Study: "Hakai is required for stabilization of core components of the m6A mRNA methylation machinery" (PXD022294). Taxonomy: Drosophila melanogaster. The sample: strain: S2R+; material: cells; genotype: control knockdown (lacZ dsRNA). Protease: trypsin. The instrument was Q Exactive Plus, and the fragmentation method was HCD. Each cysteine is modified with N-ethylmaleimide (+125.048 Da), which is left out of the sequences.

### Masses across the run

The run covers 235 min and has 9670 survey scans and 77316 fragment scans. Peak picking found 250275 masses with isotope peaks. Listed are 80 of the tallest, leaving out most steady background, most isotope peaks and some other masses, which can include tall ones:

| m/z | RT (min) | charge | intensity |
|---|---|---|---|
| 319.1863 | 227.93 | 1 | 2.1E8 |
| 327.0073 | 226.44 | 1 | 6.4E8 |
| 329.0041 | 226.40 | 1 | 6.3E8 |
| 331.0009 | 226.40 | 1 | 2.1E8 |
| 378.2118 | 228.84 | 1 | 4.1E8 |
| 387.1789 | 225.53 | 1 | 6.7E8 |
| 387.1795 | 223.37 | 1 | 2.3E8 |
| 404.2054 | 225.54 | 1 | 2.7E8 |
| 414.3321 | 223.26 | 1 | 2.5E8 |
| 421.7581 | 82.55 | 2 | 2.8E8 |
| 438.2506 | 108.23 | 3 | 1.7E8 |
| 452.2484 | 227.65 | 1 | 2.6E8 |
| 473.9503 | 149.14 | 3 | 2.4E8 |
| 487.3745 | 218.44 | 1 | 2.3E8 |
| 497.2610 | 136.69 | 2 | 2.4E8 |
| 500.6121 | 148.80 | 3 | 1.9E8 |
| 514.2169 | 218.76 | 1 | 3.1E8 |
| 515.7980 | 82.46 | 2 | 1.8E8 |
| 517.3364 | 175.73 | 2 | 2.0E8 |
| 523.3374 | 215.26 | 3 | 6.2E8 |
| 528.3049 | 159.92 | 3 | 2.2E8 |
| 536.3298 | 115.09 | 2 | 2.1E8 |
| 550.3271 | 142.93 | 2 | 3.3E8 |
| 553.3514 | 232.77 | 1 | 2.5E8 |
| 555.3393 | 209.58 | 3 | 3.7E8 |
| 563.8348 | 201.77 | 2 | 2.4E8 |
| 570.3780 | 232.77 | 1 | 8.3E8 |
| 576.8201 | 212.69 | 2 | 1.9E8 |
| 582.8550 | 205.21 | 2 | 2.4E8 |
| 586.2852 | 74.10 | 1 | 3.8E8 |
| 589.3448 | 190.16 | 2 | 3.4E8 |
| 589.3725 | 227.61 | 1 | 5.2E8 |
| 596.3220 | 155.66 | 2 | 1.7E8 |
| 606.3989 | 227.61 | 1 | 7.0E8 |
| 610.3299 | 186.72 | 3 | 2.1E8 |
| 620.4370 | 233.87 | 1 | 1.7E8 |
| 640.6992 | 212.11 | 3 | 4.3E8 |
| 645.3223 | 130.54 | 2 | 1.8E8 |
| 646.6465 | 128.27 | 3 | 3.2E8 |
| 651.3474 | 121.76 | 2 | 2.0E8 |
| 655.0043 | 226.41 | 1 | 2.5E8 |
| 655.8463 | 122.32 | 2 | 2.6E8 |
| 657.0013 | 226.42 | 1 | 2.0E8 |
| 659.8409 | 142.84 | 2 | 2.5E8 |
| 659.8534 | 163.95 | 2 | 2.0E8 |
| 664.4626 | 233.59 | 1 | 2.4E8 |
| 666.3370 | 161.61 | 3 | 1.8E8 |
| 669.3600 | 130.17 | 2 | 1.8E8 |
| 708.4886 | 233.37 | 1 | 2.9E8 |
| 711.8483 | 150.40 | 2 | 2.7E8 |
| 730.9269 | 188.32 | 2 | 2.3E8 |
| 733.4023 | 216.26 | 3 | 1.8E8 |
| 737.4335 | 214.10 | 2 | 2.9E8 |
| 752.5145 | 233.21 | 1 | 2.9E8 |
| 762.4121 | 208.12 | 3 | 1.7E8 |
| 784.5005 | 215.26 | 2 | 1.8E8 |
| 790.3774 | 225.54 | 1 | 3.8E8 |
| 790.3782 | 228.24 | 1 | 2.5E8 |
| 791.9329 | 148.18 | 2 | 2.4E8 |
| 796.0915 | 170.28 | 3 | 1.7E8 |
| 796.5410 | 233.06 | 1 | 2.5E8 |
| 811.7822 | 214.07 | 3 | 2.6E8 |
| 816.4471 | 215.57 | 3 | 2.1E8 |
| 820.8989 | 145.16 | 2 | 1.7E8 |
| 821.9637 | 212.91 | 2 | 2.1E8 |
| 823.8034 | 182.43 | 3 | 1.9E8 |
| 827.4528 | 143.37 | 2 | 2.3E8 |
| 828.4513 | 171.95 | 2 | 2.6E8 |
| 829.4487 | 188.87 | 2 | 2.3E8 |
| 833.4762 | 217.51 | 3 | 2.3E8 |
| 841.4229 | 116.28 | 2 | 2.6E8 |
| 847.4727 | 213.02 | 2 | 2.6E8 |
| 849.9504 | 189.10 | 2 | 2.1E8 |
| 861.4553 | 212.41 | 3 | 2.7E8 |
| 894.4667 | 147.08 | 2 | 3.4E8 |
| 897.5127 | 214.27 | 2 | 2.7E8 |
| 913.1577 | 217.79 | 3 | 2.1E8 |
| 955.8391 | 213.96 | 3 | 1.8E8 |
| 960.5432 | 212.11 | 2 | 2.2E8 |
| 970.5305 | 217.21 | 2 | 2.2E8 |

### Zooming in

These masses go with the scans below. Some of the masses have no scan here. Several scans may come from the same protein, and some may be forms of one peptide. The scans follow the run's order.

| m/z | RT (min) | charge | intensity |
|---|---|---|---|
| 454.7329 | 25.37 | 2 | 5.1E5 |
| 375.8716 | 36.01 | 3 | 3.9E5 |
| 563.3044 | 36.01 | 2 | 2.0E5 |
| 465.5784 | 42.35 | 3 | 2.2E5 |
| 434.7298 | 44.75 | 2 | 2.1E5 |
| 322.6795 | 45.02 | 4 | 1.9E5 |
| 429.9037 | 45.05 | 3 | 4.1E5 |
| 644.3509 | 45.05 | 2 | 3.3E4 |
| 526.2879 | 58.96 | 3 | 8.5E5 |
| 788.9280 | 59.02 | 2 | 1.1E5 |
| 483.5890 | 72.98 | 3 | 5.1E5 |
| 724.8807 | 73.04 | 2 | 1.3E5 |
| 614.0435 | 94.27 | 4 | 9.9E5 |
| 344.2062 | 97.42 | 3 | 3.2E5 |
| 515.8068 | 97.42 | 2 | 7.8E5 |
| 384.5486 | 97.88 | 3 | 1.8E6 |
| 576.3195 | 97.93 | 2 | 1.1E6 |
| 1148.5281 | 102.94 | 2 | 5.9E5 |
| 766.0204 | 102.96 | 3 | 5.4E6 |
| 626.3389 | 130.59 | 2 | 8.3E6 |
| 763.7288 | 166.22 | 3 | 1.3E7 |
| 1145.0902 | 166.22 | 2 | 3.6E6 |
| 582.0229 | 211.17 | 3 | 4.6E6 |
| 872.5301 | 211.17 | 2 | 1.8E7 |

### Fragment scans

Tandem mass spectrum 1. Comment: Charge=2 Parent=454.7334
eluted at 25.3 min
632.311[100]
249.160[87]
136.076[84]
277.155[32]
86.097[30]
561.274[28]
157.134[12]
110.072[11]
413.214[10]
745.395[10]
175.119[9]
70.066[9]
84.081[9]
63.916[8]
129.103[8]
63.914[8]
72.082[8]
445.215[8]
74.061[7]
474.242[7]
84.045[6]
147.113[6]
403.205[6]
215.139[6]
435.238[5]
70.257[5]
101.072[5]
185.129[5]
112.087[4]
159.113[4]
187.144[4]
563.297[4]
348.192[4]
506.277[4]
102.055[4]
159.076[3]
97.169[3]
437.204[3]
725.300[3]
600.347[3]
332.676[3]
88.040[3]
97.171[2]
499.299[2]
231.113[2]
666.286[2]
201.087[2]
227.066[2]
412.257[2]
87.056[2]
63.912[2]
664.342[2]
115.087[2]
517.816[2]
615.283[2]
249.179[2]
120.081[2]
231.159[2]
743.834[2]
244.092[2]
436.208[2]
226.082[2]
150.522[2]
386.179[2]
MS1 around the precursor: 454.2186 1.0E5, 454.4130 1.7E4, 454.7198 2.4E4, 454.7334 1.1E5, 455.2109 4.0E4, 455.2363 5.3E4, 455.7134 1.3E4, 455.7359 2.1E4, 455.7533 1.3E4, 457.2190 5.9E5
Fragment ions: immonium L/I (86.097), immonium N (87.056), immonium R-NH3 (112.087), immonium Y (136.076), int. LA-CO (157.134), int. AS (159.076), y1 (175.119), int. LA (185.129), a2 (249.160), b2 (277.155), b3 (348.192), y3-NH3 (386.179), y3 (403.205), y4 (474.242), y5 (561.274), y6-NH3 (615.283), y6 (632.311), y7 (745.395)
Proposed peptide: YLASANNR, high, 99%
Protein: DNA polymerase epsilon catalytic subunit 1 (PolE1, Q9VCN1)
Another precursor seems to contribute: QDTGALM[+15.9949]R [z=2] - b2 (244.092), y3 (435.238), y4 (506.277), y5 (563.297), y6 (664.342)

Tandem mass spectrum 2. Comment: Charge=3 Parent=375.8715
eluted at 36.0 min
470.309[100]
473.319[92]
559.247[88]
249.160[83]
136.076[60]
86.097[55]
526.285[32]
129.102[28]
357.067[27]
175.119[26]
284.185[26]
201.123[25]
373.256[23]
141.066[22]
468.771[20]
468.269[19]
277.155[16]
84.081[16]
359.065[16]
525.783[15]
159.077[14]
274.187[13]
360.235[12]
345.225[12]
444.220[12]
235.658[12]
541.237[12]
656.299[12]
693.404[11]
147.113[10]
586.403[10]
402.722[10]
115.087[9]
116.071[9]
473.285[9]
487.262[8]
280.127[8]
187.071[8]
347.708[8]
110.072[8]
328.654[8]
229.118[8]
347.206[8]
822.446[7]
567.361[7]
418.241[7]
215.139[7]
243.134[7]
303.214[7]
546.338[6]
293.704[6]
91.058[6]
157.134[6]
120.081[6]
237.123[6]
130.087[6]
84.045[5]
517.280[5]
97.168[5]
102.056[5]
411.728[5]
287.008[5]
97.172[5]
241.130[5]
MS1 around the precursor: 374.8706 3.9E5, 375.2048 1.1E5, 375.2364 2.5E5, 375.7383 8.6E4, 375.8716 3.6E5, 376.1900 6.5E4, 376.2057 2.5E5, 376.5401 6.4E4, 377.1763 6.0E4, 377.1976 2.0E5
Fragment ions: immonium E-H2O (84.045), immonium E (102.056), y1 (175.119), y4²⁺ (235.658), b2-NH3 (241.130), y2 (274.187), b5²⁺ (280.127), y5²⁺ (284.185), b6²⁺ (328.654), y3 (373.256), b4 (444.220), y4 (470.309), b5-H2O (541.237), b5 (559.247), y5 (567.361), b6 (656.299)
Proposed peptide: TRGEDPPVVR, high, 99%
Protein: DNA polymerase epsilon catalytic subunit 1 (PolE1, Q9VCN1)
Another precursor seems to contribute: ADIEFKDRK [z=3] - y1 (147.113), b2 (187.071), y2 (303.214), y3 (418.241), y4 (546.338), y5 (693.404), y6 (822.446)

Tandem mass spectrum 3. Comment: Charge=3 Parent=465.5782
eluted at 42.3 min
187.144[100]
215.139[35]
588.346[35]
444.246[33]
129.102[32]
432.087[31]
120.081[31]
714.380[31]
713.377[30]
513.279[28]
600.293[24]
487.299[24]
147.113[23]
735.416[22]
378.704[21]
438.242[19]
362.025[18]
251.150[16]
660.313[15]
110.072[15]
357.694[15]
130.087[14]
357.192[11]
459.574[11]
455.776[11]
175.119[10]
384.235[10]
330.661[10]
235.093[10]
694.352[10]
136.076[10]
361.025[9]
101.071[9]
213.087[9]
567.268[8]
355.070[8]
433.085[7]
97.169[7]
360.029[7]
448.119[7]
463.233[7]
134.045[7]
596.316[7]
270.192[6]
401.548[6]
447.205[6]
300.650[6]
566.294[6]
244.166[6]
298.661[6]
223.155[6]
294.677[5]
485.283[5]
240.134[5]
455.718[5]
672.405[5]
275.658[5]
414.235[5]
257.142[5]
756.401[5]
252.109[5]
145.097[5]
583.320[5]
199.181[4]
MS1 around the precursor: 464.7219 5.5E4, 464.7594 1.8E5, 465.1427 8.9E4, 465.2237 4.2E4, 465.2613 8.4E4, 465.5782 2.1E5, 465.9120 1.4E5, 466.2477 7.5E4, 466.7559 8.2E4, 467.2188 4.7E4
Fragment ions: immonium F (120.081), y1-H2O (129.102), y1-NH3 (130.087), y1 (147.113), y2 (244.166), b4²⁺ (257.142), b2 (270.192), y5²⁺ (294.677), b5²⁺ (330.661), b3 (384.235), prec-CH4SO³⁺ (444.246), prec-H2O³⁺ (459.574), a4 (485.283), y4 (487.299), b4 (513.279), y5 (588.346), b5-CH4SO (596.316), b5 (660.313), y6 (735.416)
Proposed peptide: RINEM[+15.9949]FTSRPK, high, 99%
Protein: DNA polymerase epsilon catalytic subunit 1 (PolE1, Q9VCN1)

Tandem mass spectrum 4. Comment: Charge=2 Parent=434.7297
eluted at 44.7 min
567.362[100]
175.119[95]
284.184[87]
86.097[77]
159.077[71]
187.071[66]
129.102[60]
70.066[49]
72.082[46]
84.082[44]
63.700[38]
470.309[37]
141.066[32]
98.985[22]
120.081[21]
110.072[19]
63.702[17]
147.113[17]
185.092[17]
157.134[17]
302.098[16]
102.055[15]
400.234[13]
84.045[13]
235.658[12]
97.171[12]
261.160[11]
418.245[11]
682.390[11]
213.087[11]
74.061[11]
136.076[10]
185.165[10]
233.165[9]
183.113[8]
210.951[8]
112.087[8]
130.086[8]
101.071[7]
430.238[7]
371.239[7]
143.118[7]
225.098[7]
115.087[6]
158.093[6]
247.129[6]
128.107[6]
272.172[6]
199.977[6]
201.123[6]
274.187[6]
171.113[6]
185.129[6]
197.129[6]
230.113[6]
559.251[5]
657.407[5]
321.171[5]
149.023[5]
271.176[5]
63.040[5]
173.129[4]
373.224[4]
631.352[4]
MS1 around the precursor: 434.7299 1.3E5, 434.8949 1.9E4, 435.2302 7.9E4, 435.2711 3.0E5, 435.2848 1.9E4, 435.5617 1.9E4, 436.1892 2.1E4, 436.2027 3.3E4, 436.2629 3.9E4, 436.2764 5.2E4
Compared with scan 2, this peptide measures about 257.15 Da lighter. The peaks in common include that scan's y1, y2, y4, y4²⁺, y5 and y5²⁺. Moved by the same mass: that scan's b4 to 187.071 (b2 here), b5 to 302.098 (b3 here).
Fragment ions: immonium P (70.066), immonium V (72.082), immonium E-H2O (84.045), immonium E (102.055), immonium R-NH3 (112.087), y1-NH3 (158.093), a2 (159.077), y1 (175.119), int. DP-CO (185.092), b2 (187.071), int. PV (197.129), int. DP (213.087), y4²⁺ (235.658), y2 (274.187), y5²⁺ (284.184), b3 (302.098), y4 (470.309), y5 (567.362), y6 (682.390)
Proposed peptide: GEDPPVVR, high, 98%
Protein: DNA polymerase epsilon catalytic subunit 1 (PolE1, Q9VCN1)

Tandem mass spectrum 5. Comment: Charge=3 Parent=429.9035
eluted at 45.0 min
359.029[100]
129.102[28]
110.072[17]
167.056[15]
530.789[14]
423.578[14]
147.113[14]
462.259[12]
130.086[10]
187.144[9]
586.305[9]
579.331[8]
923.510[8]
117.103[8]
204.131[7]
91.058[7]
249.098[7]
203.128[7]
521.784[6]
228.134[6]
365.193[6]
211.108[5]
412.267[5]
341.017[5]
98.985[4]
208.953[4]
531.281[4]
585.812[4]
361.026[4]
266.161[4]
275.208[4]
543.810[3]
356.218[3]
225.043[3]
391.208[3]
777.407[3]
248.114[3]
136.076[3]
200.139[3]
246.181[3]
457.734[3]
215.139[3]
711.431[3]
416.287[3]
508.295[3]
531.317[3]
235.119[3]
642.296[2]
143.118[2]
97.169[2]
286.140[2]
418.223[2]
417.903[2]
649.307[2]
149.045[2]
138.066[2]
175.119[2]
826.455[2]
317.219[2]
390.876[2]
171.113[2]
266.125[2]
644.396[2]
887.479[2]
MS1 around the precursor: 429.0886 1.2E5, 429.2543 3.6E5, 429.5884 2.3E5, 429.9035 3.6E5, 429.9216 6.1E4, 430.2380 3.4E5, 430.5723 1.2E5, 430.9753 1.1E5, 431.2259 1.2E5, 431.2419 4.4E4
Fragment ions: immonium H (110.072), y1-H2O (129.102), y1-NH3 (130.086), y1 (147.113), a2 (200.139), b2-NH3 (211.108), b2 (228.134), y2 (275.208), y5²⁺ (356.218), b3 (365.193), y3 (412.267), y7²⁺ (462.259), y8-H2O²⁺ (521.784), y8²⁺ (530.789), y9-H2O²⁺ (585.812), y9-NH3²⁺ (586.305), int. PDWLH (649.307), y5 (711.431), int. PDWLHK (777.407), y6 (826.455), y7 (923.510)
Proposed peptide: VQHPDWLHKK, high, 99%
Protein: DNA polymerase epsilon catalytic subunit 1 (PolE1, Q9VCN1)
Another precursor seems to contribute: KAAKDQIDVAVK [z=3] - y2 (246.181), y3 (317.219), y4 (416.287), y5 (531.317), y6 (644.396), y8 (887.479)

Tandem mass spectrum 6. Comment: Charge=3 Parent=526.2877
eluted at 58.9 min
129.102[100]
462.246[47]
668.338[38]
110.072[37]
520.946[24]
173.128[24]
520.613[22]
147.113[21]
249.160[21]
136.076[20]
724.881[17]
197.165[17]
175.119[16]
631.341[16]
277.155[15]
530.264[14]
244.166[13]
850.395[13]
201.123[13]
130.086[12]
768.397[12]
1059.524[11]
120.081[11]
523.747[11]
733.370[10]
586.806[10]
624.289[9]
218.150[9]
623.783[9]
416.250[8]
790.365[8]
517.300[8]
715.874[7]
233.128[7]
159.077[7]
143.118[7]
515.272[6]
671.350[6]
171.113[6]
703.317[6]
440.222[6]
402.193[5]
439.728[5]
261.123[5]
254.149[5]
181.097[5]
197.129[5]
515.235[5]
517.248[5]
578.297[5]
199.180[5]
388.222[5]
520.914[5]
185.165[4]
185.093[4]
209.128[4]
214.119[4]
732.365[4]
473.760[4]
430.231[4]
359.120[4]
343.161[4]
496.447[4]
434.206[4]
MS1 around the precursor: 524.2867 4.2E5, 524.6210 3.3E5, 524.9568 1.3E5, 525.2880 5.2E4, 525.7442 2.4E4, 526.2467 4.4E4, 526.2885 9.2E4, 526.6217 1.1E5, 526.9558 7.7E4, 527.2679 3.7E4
Fragment ions: immonium H (110.072), y1-H2O (129.102), y1-NH3 (130.086), immonium Y (136.076), y1 (147.113), y2-NH3 (201.123), y2 (218.150), b3-NH3 (388.222), y4 (416.250), y8-H2O²⁺ (439.728), y8-NH3²⁺ (440.222), b7²⁺ (473.760), y5 (517.300), prec-NH3³⁺ (520.613), prec-NH3³⁺ M+1 (520.946), y9²⁺ (530.264), y10-NH3²⁺ (578.297), y10²⁺ (586.806), y6 (631.341), y11²⁺ (668.338), b11-H2O²⁺ (671.350), b12²⁺ (715.874), y12²⁺ (724.881), y7 (768.397), y9 (1059.524)
Proposed peptide: KIYLYQHNTPTAK, high, 99%
Protein: DNA polymerase epsilon catalytic subunit 1 (PolE1, Q9VCN1)

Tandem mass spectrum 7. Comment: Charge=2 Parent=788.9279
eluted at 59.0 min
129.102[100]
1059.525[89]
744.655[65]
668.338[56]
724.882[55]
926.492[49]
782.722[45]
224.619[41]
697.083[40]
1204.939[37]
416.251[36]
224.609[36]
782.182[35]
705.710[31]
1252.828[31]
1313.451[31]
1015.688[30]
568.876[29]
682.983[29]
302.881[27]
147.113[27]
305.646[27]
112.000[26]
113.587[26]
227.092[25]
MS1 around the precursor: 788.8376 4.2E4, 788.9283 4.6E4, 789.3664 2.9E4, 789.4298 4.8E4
The same neutral mass as scan 6, at another charge and at about the same time. Shared peaks include that scan's y1, y4, y9, y11²⁺ and y12²⁺.
Fragment ions: y1-H2O (129.102), y1 (147.113), y4 (416.251), y11²⁺ (668.338), y12²⁺ (724.882), y9 (1059.525)
Proposed peptide: KIYLYQHNTPTAK, fairly high, 90%
Protein: DNA polymerase epsilon catalytic subunit 1 (PolE1, Q9VCN1)

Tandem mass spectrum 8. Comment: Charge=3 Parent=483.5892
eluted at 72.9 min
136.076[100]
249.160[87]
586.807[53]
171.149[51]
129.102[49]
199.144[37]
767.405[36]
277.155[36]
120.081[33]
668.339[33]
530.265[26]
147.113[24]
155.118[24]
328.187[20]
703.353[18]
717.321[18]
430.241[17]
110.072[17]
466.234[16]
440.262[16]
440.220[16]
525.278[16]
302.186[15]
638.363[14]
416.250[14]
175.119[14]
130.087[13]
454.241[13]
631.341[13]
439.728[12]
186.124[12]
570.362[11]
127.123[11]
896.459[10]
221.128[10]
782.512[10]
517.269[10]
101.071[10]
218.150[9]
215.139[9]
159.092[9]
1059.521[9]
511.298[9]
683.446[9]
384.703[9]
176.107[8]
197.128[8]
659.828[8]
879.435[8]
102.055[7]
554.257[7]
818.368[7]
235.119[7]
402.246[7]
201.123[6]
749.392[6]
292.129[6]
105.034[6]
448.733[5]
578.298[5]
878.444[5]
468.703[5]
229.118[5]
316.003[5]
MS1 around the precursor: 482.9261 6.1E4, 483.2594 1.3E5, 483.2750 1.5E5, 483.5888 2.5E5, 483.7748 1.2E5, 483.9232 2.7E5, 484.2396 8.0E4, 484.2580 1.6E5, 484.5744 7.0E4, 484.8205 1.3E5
Against scan 7, the neutral mass is about 128.10 Da lighter. Recurring here: scan 7's y1, y4, y9 and y11²⁺.
Fragment ions: immonium Q (101.071), immonium H (110.072), y1-H2O (129.102), y1-NH3 (130.087), immonium Y (136.076), y1 (147.113), y2-NH3 (201.123), y2 (218.150), a2 (249.160), b2 (277.155), int. YQ (292.129), y7²⁺ (384.703), y4 (416.250), y8-H2O²⁺ (439.728), y8-NH3²⁺ (440.220), y8²⁺ (448.733), y9²⁺ (530.265), y10-NH3²⁺ (578.298), y10²⁺ (586.807), y6 (631.341), y11-NH3²⁺ (659.828), y11²⁺ (668.339), y8-H2O (878.444), y8-NH3 (879.435), y8 (896.459), y9 (1059.521)
Proposed peptide: IYLYQHNTPTAK, high, 99%
Protein: DNA polymerase epsilon catalytic subunit 1 (PolE1, Q9VCN1)

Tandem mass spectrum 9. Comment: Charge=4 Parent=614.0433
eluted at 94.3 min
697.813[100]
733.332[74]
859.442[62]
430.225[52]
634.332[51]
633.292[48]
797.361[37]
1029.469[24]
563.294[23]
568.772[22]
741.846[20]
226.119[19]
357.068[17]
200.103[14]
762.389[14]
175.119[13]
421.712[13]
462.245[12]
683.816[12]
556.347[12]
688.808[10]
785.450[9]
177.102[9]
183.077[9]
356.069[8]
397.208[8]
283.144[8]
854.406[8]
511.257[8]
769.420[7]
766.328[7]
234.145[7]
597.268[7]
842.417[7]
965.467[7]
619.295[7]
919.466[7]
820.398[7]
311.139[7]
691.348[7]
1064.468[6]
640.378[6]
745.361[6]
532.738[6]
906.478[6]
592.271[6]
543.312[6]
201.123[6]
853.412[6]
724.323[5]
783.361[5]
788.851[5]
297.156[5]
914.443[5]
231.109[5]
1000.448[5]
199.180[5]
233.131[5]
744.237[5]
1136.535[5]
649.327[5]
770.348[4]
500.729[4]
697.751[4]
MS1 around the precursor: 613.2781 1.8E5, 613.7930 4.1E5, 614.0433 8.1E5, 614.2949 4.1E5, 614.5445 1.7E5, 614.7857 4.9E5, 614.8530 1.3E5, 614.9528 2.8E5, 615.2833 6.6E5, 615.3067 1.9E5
Fragment ions: y1 (175.119), int. AQ (200.103), int. QP (226.119), int. AQP (297.156), y7-NH3²⁺ (421.712), y7²⁺ (430.225), y3 (462.245), b8²⁺ (511.257), y4 (563.294), b9²⁺ (568.772), b10²⁺ (633.292), y5 (634.332), b5 (640.378), b11-H2O²⁺ (688.808), b11²⁺ (697.813), b12-H2O²⁺ (724.323), b12²⁺ (733.332), y6-NH3 (745.361), y6 (762.389), b6 (769.420), b13-NH3²⁺ (788.851), b13²⁺ (797.361), y7-NH3 (842.417), y7 (859.442), b7 (906.478), b9 (1136.535)
Proposed peptide: RIQLEEHDDEEAQPQATTWR via the M+1 peak, high, 99%
Protein: DNA polymerase epsilon catalytic subunit 1 (PolE1, Q9VCN1)

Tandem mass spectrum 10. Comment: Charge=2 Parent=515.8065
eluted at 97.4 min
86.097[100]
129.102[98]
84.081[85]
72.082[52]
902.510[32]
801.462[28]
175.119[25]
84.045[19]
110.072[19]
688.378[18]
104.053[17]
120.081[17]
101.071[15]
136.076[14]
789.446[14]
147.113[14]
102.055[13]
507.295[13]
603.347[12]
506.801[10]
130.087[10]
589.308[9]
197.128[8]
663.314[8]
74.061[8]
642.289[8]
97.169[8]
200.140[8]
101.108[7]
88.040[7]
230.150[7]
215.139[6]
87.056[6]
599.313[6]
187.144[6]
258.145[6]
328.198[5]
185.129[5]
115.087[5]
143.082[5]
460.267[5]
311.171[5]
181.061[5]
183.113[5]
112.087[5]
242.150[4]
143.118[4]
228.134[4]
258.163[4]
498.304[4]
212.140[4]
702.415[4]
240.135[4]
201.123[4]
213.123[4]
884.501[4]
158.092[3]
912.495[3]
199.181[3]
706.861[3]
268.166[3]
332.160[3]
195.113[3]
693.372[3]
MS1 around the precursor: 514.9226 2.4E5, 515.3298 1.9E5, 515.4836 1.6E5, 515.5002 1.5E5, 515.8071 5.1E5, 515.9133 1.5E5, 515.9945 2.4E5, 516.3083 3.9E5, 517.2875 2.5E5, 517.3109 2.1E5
Fragment ions: immonium V (72.082), immonium T (74.061), immonium E-H2O (84.045), immonium K-NH3 (84.081), immonium L/I (86.097), a1 (101.108), immonium E (102.055), immonium R-NH3 (112.087), y1-NH3 (158.092), y1 (175.119), b2-H2O (212.140), b2-NH3 (213.123), b2 (230.150), y3 (460.267), prec-H2O²⁺ (506.801), prec-NH3²⁺ (507.295), y4 (589.308), y5 (688.378), y6 (801.462), y7-H2O (884.501), y7 (902.510)
Proposed peptide: KTIVEWVR, high, 99%
Protein: DNA polymerase epsilon catalytic subunit 1 (PolE1, Q9VCN1)

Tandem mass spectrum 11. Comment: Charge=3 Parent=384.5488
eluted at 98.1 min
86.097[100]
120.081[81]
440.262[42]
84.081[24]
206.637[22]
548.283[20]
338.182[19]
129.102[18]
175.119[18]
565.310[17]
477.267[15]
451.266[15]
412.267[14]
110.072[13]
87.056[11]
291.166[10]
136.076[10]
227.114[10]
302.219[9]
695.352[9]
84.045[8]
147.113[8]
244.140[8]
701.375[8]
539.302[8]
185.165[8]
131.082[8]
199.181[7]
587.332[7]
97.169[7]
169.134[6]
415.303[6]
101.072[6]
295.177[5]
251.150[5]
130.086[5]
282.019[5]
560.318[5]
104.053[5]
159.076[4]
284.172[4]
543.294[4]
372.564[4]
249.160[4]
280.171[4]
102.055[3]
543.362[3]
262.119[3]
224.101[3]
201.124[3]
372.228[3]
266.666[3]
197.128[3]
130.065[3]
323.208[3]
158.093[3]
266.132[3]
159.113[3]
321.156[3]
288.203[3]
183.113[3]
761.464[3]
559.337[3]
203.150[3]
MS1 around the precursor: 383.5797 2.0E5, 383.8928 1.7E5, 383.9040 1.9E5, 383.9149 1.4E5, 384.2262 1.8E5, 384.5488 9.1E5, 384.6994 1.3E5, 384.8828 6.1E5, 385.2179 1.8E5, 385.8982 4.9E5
Fragment ions: immonium L/I (86.097), immonium N (87.056), immonium F (120.081), immonium Y (136.076), y1-NH3 (158.093), int. PV-CO (169.134), y1 (175.119), int. PV (197.128), b2-NH3 (227.114), b2 (244.140), int. FN (262.119), y2-NH3 (321.156), y2 (338.182), a4 (412.267), b4 (440.262), y3 (451.266), y4-NH3 (548.283), a5 (559.337), y4 (565.310), b5 (587.332), y5-NH3 (695.352), b6 (701.375)
Proposed peptide: SRPVFNLYR, high, 99%
Protein: DNA polymerase epsilon catalytic subunit 1 (PolE1, Q9VCN1)

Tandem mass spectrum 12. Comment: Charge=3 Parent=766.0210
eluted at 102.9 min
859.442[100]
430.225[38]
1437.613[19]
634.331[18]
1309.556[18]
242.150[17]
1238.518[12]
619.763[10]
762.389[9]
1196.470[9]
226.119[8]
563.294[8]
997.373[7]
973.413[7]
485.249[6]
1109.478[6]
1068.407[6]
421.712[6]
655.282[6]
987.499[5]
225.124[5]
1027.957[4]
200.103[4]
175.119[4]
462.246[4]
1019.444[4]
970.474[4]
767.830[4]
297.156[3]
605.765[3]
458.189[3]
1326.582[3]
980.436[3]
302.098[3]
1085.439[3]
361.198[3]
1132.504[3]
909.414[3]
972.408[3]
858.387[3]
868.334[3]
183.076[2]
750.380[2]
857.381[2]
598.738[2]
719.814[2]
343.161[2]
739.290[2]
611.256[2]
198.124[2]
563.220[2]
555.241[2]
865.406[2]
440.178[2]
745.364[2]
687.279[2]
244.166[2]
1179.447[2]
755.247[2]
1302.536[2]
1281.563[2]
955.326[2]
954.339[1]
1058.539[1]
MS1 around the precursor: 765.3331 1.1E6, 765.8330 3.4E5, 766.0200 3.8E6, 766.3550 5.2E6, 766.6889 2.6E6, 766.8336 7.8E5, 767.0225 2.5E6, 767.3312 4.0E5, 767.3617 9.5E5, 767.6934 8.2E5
Fragment ions: y1 (175.119), int. QP-CO (198.124), int. AQ (200.103), b2-NH3 (225.124), int. QP (226.119), b2 (242.150), int. AQP (297.156), y2 (361.198), y7-NH3²⁺ (421.712), y7²⁺ (430.225), int. EEAQ (458.189), y3 (462.246), y8-H2O²⁺ (485.249), b9²⁺ (555.241), y4 (563.294), b10²⁺ (619.763), y5 (634.331), b11²⁺ (655.282), y6-NH3 (745.364), b6 (750.380), y6 (762.389), b13²⁺ (767.830), b15-H2O²⁺ (858.387), y7 (859.442), b7 (865.406), y8-NH3 (970.474), b8 (980.436), y8 (987.499), y17-NH3²⁺ (1019.444), y17²⁺ (1027.957), y9 (1058.539), b9 (1109.478), b10 (1238.518), a11 (1281.563), b11 (1309.556), b12 (1437.613)
Proposed peptide: IQLEEHDDEEAQPQATTWR, high, 99%
Protein: DNA polymerase epsilon catalytic subunit 1 (PolE1, Q9VCN1)

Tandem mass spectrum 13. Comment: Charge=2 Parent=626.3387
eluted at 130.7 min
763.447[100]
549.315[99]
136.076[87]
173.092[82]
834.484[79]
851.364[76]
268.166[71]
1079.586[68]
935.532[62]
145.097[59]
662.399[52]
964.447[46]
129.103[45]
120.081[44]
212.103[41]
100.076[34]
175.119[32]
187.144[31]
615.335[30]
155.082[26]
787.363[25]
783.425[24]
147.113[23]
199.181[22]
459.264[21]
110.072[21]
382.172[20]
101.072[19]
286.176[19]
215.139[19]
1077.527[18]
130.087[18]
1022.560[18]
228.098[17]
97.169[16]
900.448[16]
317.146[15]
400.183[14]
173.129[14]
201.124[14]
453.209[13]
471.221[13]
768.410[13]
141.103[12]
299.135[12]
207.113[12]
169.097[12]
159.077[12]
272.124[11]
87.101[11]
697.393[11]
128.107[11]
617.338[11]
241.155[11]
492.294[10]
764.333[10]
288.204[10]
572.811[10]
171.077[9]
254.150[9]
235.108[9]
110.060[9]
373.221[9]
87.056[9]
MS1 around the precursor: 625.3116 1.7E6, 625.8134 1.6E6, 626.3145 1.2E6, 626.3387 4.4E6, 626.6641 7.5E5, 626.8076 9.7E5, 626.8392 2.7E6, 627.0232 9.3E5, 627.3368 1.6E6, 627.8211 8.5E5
Fragment ions: immonium F (120.081), a2 (145.097), b2-H2O (155.082), int. TG (159.077), b2 (173.092), y1 (175.119), int. TL-CO (187.144), b3-H2O (212.103), int. TL (215.139), int. ATL-H2O (268.166), int. ATL (286.176), y2 (288.204), b4-H2O (299.135), b4 (317.146), y7-H2O²⁺ (373.221), b5-H2O (400.183), y9-H2O²⁺ (459.264), b6-H2O (471.221), y4 (492.294), y5 (549.315), prec-H2O²⁺ (617.338), y6 (662.399), y7 (763.447), y8 (834.484), y9 (935.532), y10 (1022.560), y11 (1079.586)
Proposed peptide: ATGSTATLGGFLR, high, 99%
Protein: DNA polymerase epsilon catalytic subunit 1 (PolE1, Q9VCN1)

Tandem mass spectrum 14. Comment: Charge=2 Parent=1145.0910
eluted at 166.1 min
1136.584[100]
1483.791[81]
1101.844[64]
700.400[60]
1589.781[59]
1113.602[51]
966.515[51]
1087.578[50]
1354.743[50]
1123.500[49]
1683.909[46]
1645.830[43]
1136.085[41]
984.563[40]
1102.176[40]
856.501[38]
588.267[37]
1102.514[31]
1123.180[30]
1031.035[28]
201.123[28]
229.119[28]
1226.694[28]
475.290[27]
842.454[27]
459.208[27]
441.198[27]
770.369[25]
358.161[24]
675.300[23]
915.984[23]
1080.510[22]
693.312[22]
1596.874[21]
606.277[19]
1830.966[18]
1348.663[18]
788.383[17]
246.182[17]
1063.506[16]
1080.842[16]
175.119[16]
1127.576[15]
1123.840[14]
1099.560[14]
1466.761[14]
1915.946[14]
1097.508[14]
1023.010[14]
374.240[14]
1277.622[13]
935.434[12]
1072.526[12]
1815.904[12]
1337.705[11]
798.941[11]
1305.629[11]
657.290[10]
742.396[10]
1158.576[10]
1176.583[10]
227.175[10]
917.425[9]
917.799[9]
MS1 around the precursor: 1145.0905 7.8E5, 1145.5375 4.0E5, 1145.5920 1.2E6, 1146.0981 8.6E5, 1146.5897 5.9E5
Fragment ions: a2 (201.123), b2 (229.119), y2 (246.182), b3 (358.161), y3 (374.240), b4-H2O (441.198), b4 (459.208), y4 (475.290), b5-H2O (588.267), b5 (606.277), b6-H2O (675.300), b6 (693.312), y6 (700.400), y12²⁺ (742.396), b7-H2O (788.383), y13²⁺ (798.941), y14²⁺ (842.454), y7 (856.501), y15²⁺ (915.984), b8-H2O (917.425), b8 (935.434), y16²⁺ (966.515), y8 (984.563), y17²⁺ (1031.035), b9 (1063.506), y18²⁺ (1087.578), y9 (1113.602), prec-H2O²⁺ (1136.085), prec-NH3²⁺ (1136.584), b10-H2O (1158.576), b10 (1176.583), y10 (1226.694), a11 (1277.622), b11 (1305.629), y11-NH3 (1337.705), y11 (1354.743), y12-NH3 (1466.761), y12 (1483.791), b13 (1589.781), y13 (1596.874), y14 (1683.909), y15 (1830.966), b16 (1915.946)
Proposed peptide: DLETFSIEQLEQRPQTQVK, high, 99%
Protein: DNA polymerase epsilon catalytic subunit 1 (PolE1, Q9VCN1)

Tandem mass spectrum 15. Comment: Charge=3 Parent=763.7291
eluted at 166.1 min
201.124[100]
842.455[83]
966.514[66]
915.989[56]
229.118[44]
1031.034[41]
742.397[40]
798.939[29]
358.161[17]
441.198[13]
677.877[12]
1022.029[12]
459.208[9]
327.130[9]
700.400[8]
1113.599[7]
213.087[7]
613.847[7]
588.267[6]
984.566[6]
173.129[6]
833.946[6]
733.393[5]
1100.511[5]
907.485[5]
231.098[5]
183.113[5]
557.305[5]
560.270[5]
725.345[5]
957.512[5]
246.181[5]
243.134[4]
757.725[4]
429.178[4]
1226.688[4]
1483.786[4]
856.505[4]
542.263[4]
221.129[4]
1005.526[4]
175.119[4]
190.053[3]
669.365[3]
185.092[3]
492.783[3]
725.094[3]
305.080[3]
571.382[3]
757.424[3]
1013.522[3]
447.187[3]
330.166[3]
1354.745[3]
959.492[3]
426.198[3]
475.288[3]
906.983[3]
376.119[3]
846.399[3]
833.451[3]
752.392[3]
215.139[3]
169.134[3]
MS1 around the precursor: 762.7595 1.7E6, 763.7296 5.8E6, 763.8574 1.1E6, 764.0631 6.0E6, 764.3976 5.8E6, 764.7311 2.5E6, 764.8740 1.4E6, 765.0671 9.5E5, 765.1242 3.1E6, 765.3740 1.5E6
The same neutral mass as scan 14, at another charge and at about the same time. Recurring here: that scan's y11, y12, y12²⁺, y13²⁺, y14²⁺, y15²⁺, y16²⁺ and y17²⁺.
Fragment ions: a2 (201.124), int. ET-H2O (213.087), int. LE-CO (215.139), b2 (229.118), int. ET (231.098), int. LE (243.134), y2 (246.181), a3 (330.166), b3 (358.161), b4-H2O (441.198), b4 (459.208), y4 (475.288), y8²⁺ (492.783), y9²⁺ (557.305), b5-H2O (588.267), y10²⁺ (613.847), y11-NH3²⁺ (669.365), y11²⁺ (677.877), y6 (700.400), y12-H2O²⁺ (733.393), y12²⁺ (742.397), prec-H2O³⁺ (757.725), y13²⁺ (798.939), y14-H2O²⁺ (833.451), y14-NH3²⁺ (833.946), y14²⁺ (842.455), y7 (856.505), y15-H2O²⁺ (906.983), y15-H2O²⁺ M+1 (907.485), y15²⁺ (915.989), y16-H2O²⁺ (957.512), y16²⁺ (966.514), y8 (984.566), y17-H2O²⁺ (1022.029), y17²⁺ (1031.034), y9 (1113.599), y10 (1226.688), y11 (1354.745), y12 (1483.786)
Proposed peptide: DLETFSIEQLEQRPQTQVK, high, 99%
Protein: DNA polymerase epsilon catalytic subunit 1 (PolE1, Q9VCN1)

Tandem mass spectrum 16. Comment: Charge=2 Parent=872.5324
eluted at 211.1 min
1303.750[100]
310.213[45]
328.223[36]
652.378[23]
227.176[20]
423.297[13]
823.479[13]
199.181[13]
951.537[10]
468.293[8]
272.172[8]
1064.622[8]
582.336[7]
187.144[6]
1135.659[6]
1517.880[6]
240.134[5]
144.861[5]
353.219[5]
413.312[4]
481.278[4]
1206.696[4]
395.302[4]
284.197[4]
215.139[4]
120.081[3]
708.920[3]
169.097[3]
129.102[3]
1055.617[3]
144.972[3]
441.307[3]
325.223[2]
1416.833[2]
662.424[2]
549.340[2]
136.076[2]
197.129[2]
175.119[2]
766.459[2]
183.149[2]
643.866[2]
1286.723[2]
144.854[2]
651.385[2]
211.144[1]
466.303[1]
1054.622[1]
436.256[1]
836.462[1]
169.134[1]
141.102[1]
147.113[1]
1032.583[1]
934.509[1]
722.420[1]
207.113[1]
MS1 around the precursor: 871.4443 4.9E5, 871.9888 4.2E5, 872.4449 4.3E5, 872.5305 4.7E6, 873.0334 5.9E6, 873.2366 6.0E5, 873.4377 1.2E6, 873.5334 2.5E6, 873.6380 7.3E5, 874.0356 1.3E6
Fragment ions: int. PA-CO (141.102), int. PA (169.097), int. PV-CO (169.134), y1 (175.119), int. IP-CO (183.149), int. IT-CO (187.144), int. PV (197.129), a2 (199.181), int. IP (211.144), int. IT (215.139), b2 (227.176), int. PAA (240.134), y2 (272.172), b3-H2O (310.213), b3 (328.223), int. IPAA (353.219), a4 (413.312), b4-H2O (423.297), b4 (441.307), y4 (468.293), int. PAALQ (481.278), y5 (582.336), y13-NH3²⁺ (643.866), y13²⁺ (652.378), b7-H2O (662.424), y14²⁺ (708.920), y7 (766.459), y8 (823.479), y9-NH3 (934.509), y9 (951.537), y10 (1064.622), y11 (1135.659), y12 (1206.696), y13-NH3 (1286.723), y13 (1303.750), y14 (1416.833), y15 (1517.880)
Proposed peptide: IITIPAALQGLANPVPR, fairly high, 90%
Protein: DNA polymerase epsilon catalytic subunit 1 (PolE1, Q9VCN1)

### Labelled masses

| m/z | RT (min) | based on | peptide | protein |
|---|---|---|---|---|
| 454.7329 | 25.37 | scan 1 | YLASANNR | PolE1 |
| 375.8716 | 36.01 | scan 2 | TRGEDPPVVR | PolE1 |
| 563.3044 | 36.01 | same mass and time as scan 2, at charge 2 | TRGEDPPVVR | PolE1 |
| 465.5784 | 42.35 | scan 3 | RINEM[+15.9949]FTSRPK | PolE1 |
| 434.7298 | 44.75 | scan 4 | GEDPPVVR | PolE1 |
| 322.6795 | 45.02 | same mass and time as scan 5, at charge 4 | VQHPDWLHKK | PolE1 |
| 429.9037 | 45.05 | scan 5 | VQHPDWLHKK | PolE1 |
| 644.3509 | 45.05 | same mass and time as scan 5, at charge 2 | VQHPDWLHKK | PolE1 |
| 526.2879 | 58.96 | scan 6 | KIYLYQHNTPTAK | PolE1 |
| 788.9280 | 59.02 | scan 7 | KIYLYQHNTPTAK | PolE1 |
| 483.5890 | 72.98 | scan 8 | IYLYQHNTPTAK | PolE1 |
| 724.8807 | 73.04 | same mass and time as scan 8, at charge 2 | IYLYQHNTPTAK | PolE1 |
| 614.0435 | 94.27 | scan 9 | RIQLEEHDDEEAQPQATTWR via the M+1 peak | PolE1 |
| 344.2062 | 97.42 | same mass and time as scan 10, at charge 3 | KTIVEWVR | PolE1 |
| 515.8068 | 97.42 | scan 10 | KTIVEWVR | PolE1 |
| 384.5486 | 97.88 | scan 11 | SRPVFNLYR | PolE1 |
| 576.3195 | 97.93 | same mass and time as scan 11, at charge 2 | SRPVFNLYR | PolE1 |
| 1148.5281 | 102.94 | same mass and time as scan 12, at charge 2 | IQLEEHDDEEAQPQATTWR | PolE1 |
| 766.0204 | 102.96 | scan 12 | IQLEEHDDEEAQPQATTWR | PolE1 |
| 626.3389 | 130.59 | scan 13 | ATGSTATLGGFLR | PolE1 |
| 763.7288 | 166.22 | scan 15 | DLETFSIEQLEQRPQTQVK | PolE1 |
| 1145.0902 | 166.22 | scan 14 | DLETFSIEQLEQRPQTQVK | PolE1 |
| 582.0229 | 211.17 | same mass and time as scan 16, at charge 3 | IITIPAALQGLANPVPR | PolE1 |
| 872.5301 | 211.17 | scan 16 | IITIPAALQGLANPVPR | PolE1 |

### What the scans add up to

- Scans 1, 2, 3, 4, 5, 6, 7, 8, 9, 10, 11, 12, 13, 14, 15 and 16: 14 peptides of DNA polymerase epsilon catalytic subunit 1 (PolE1, Q9VCN1). These scans cover residues 1145-1171, 1183-1193, 1230-1249, 1263-1270, 1293-1315, 1387-1395, 1458-1484 and 1487-1499 of its 2236 residues.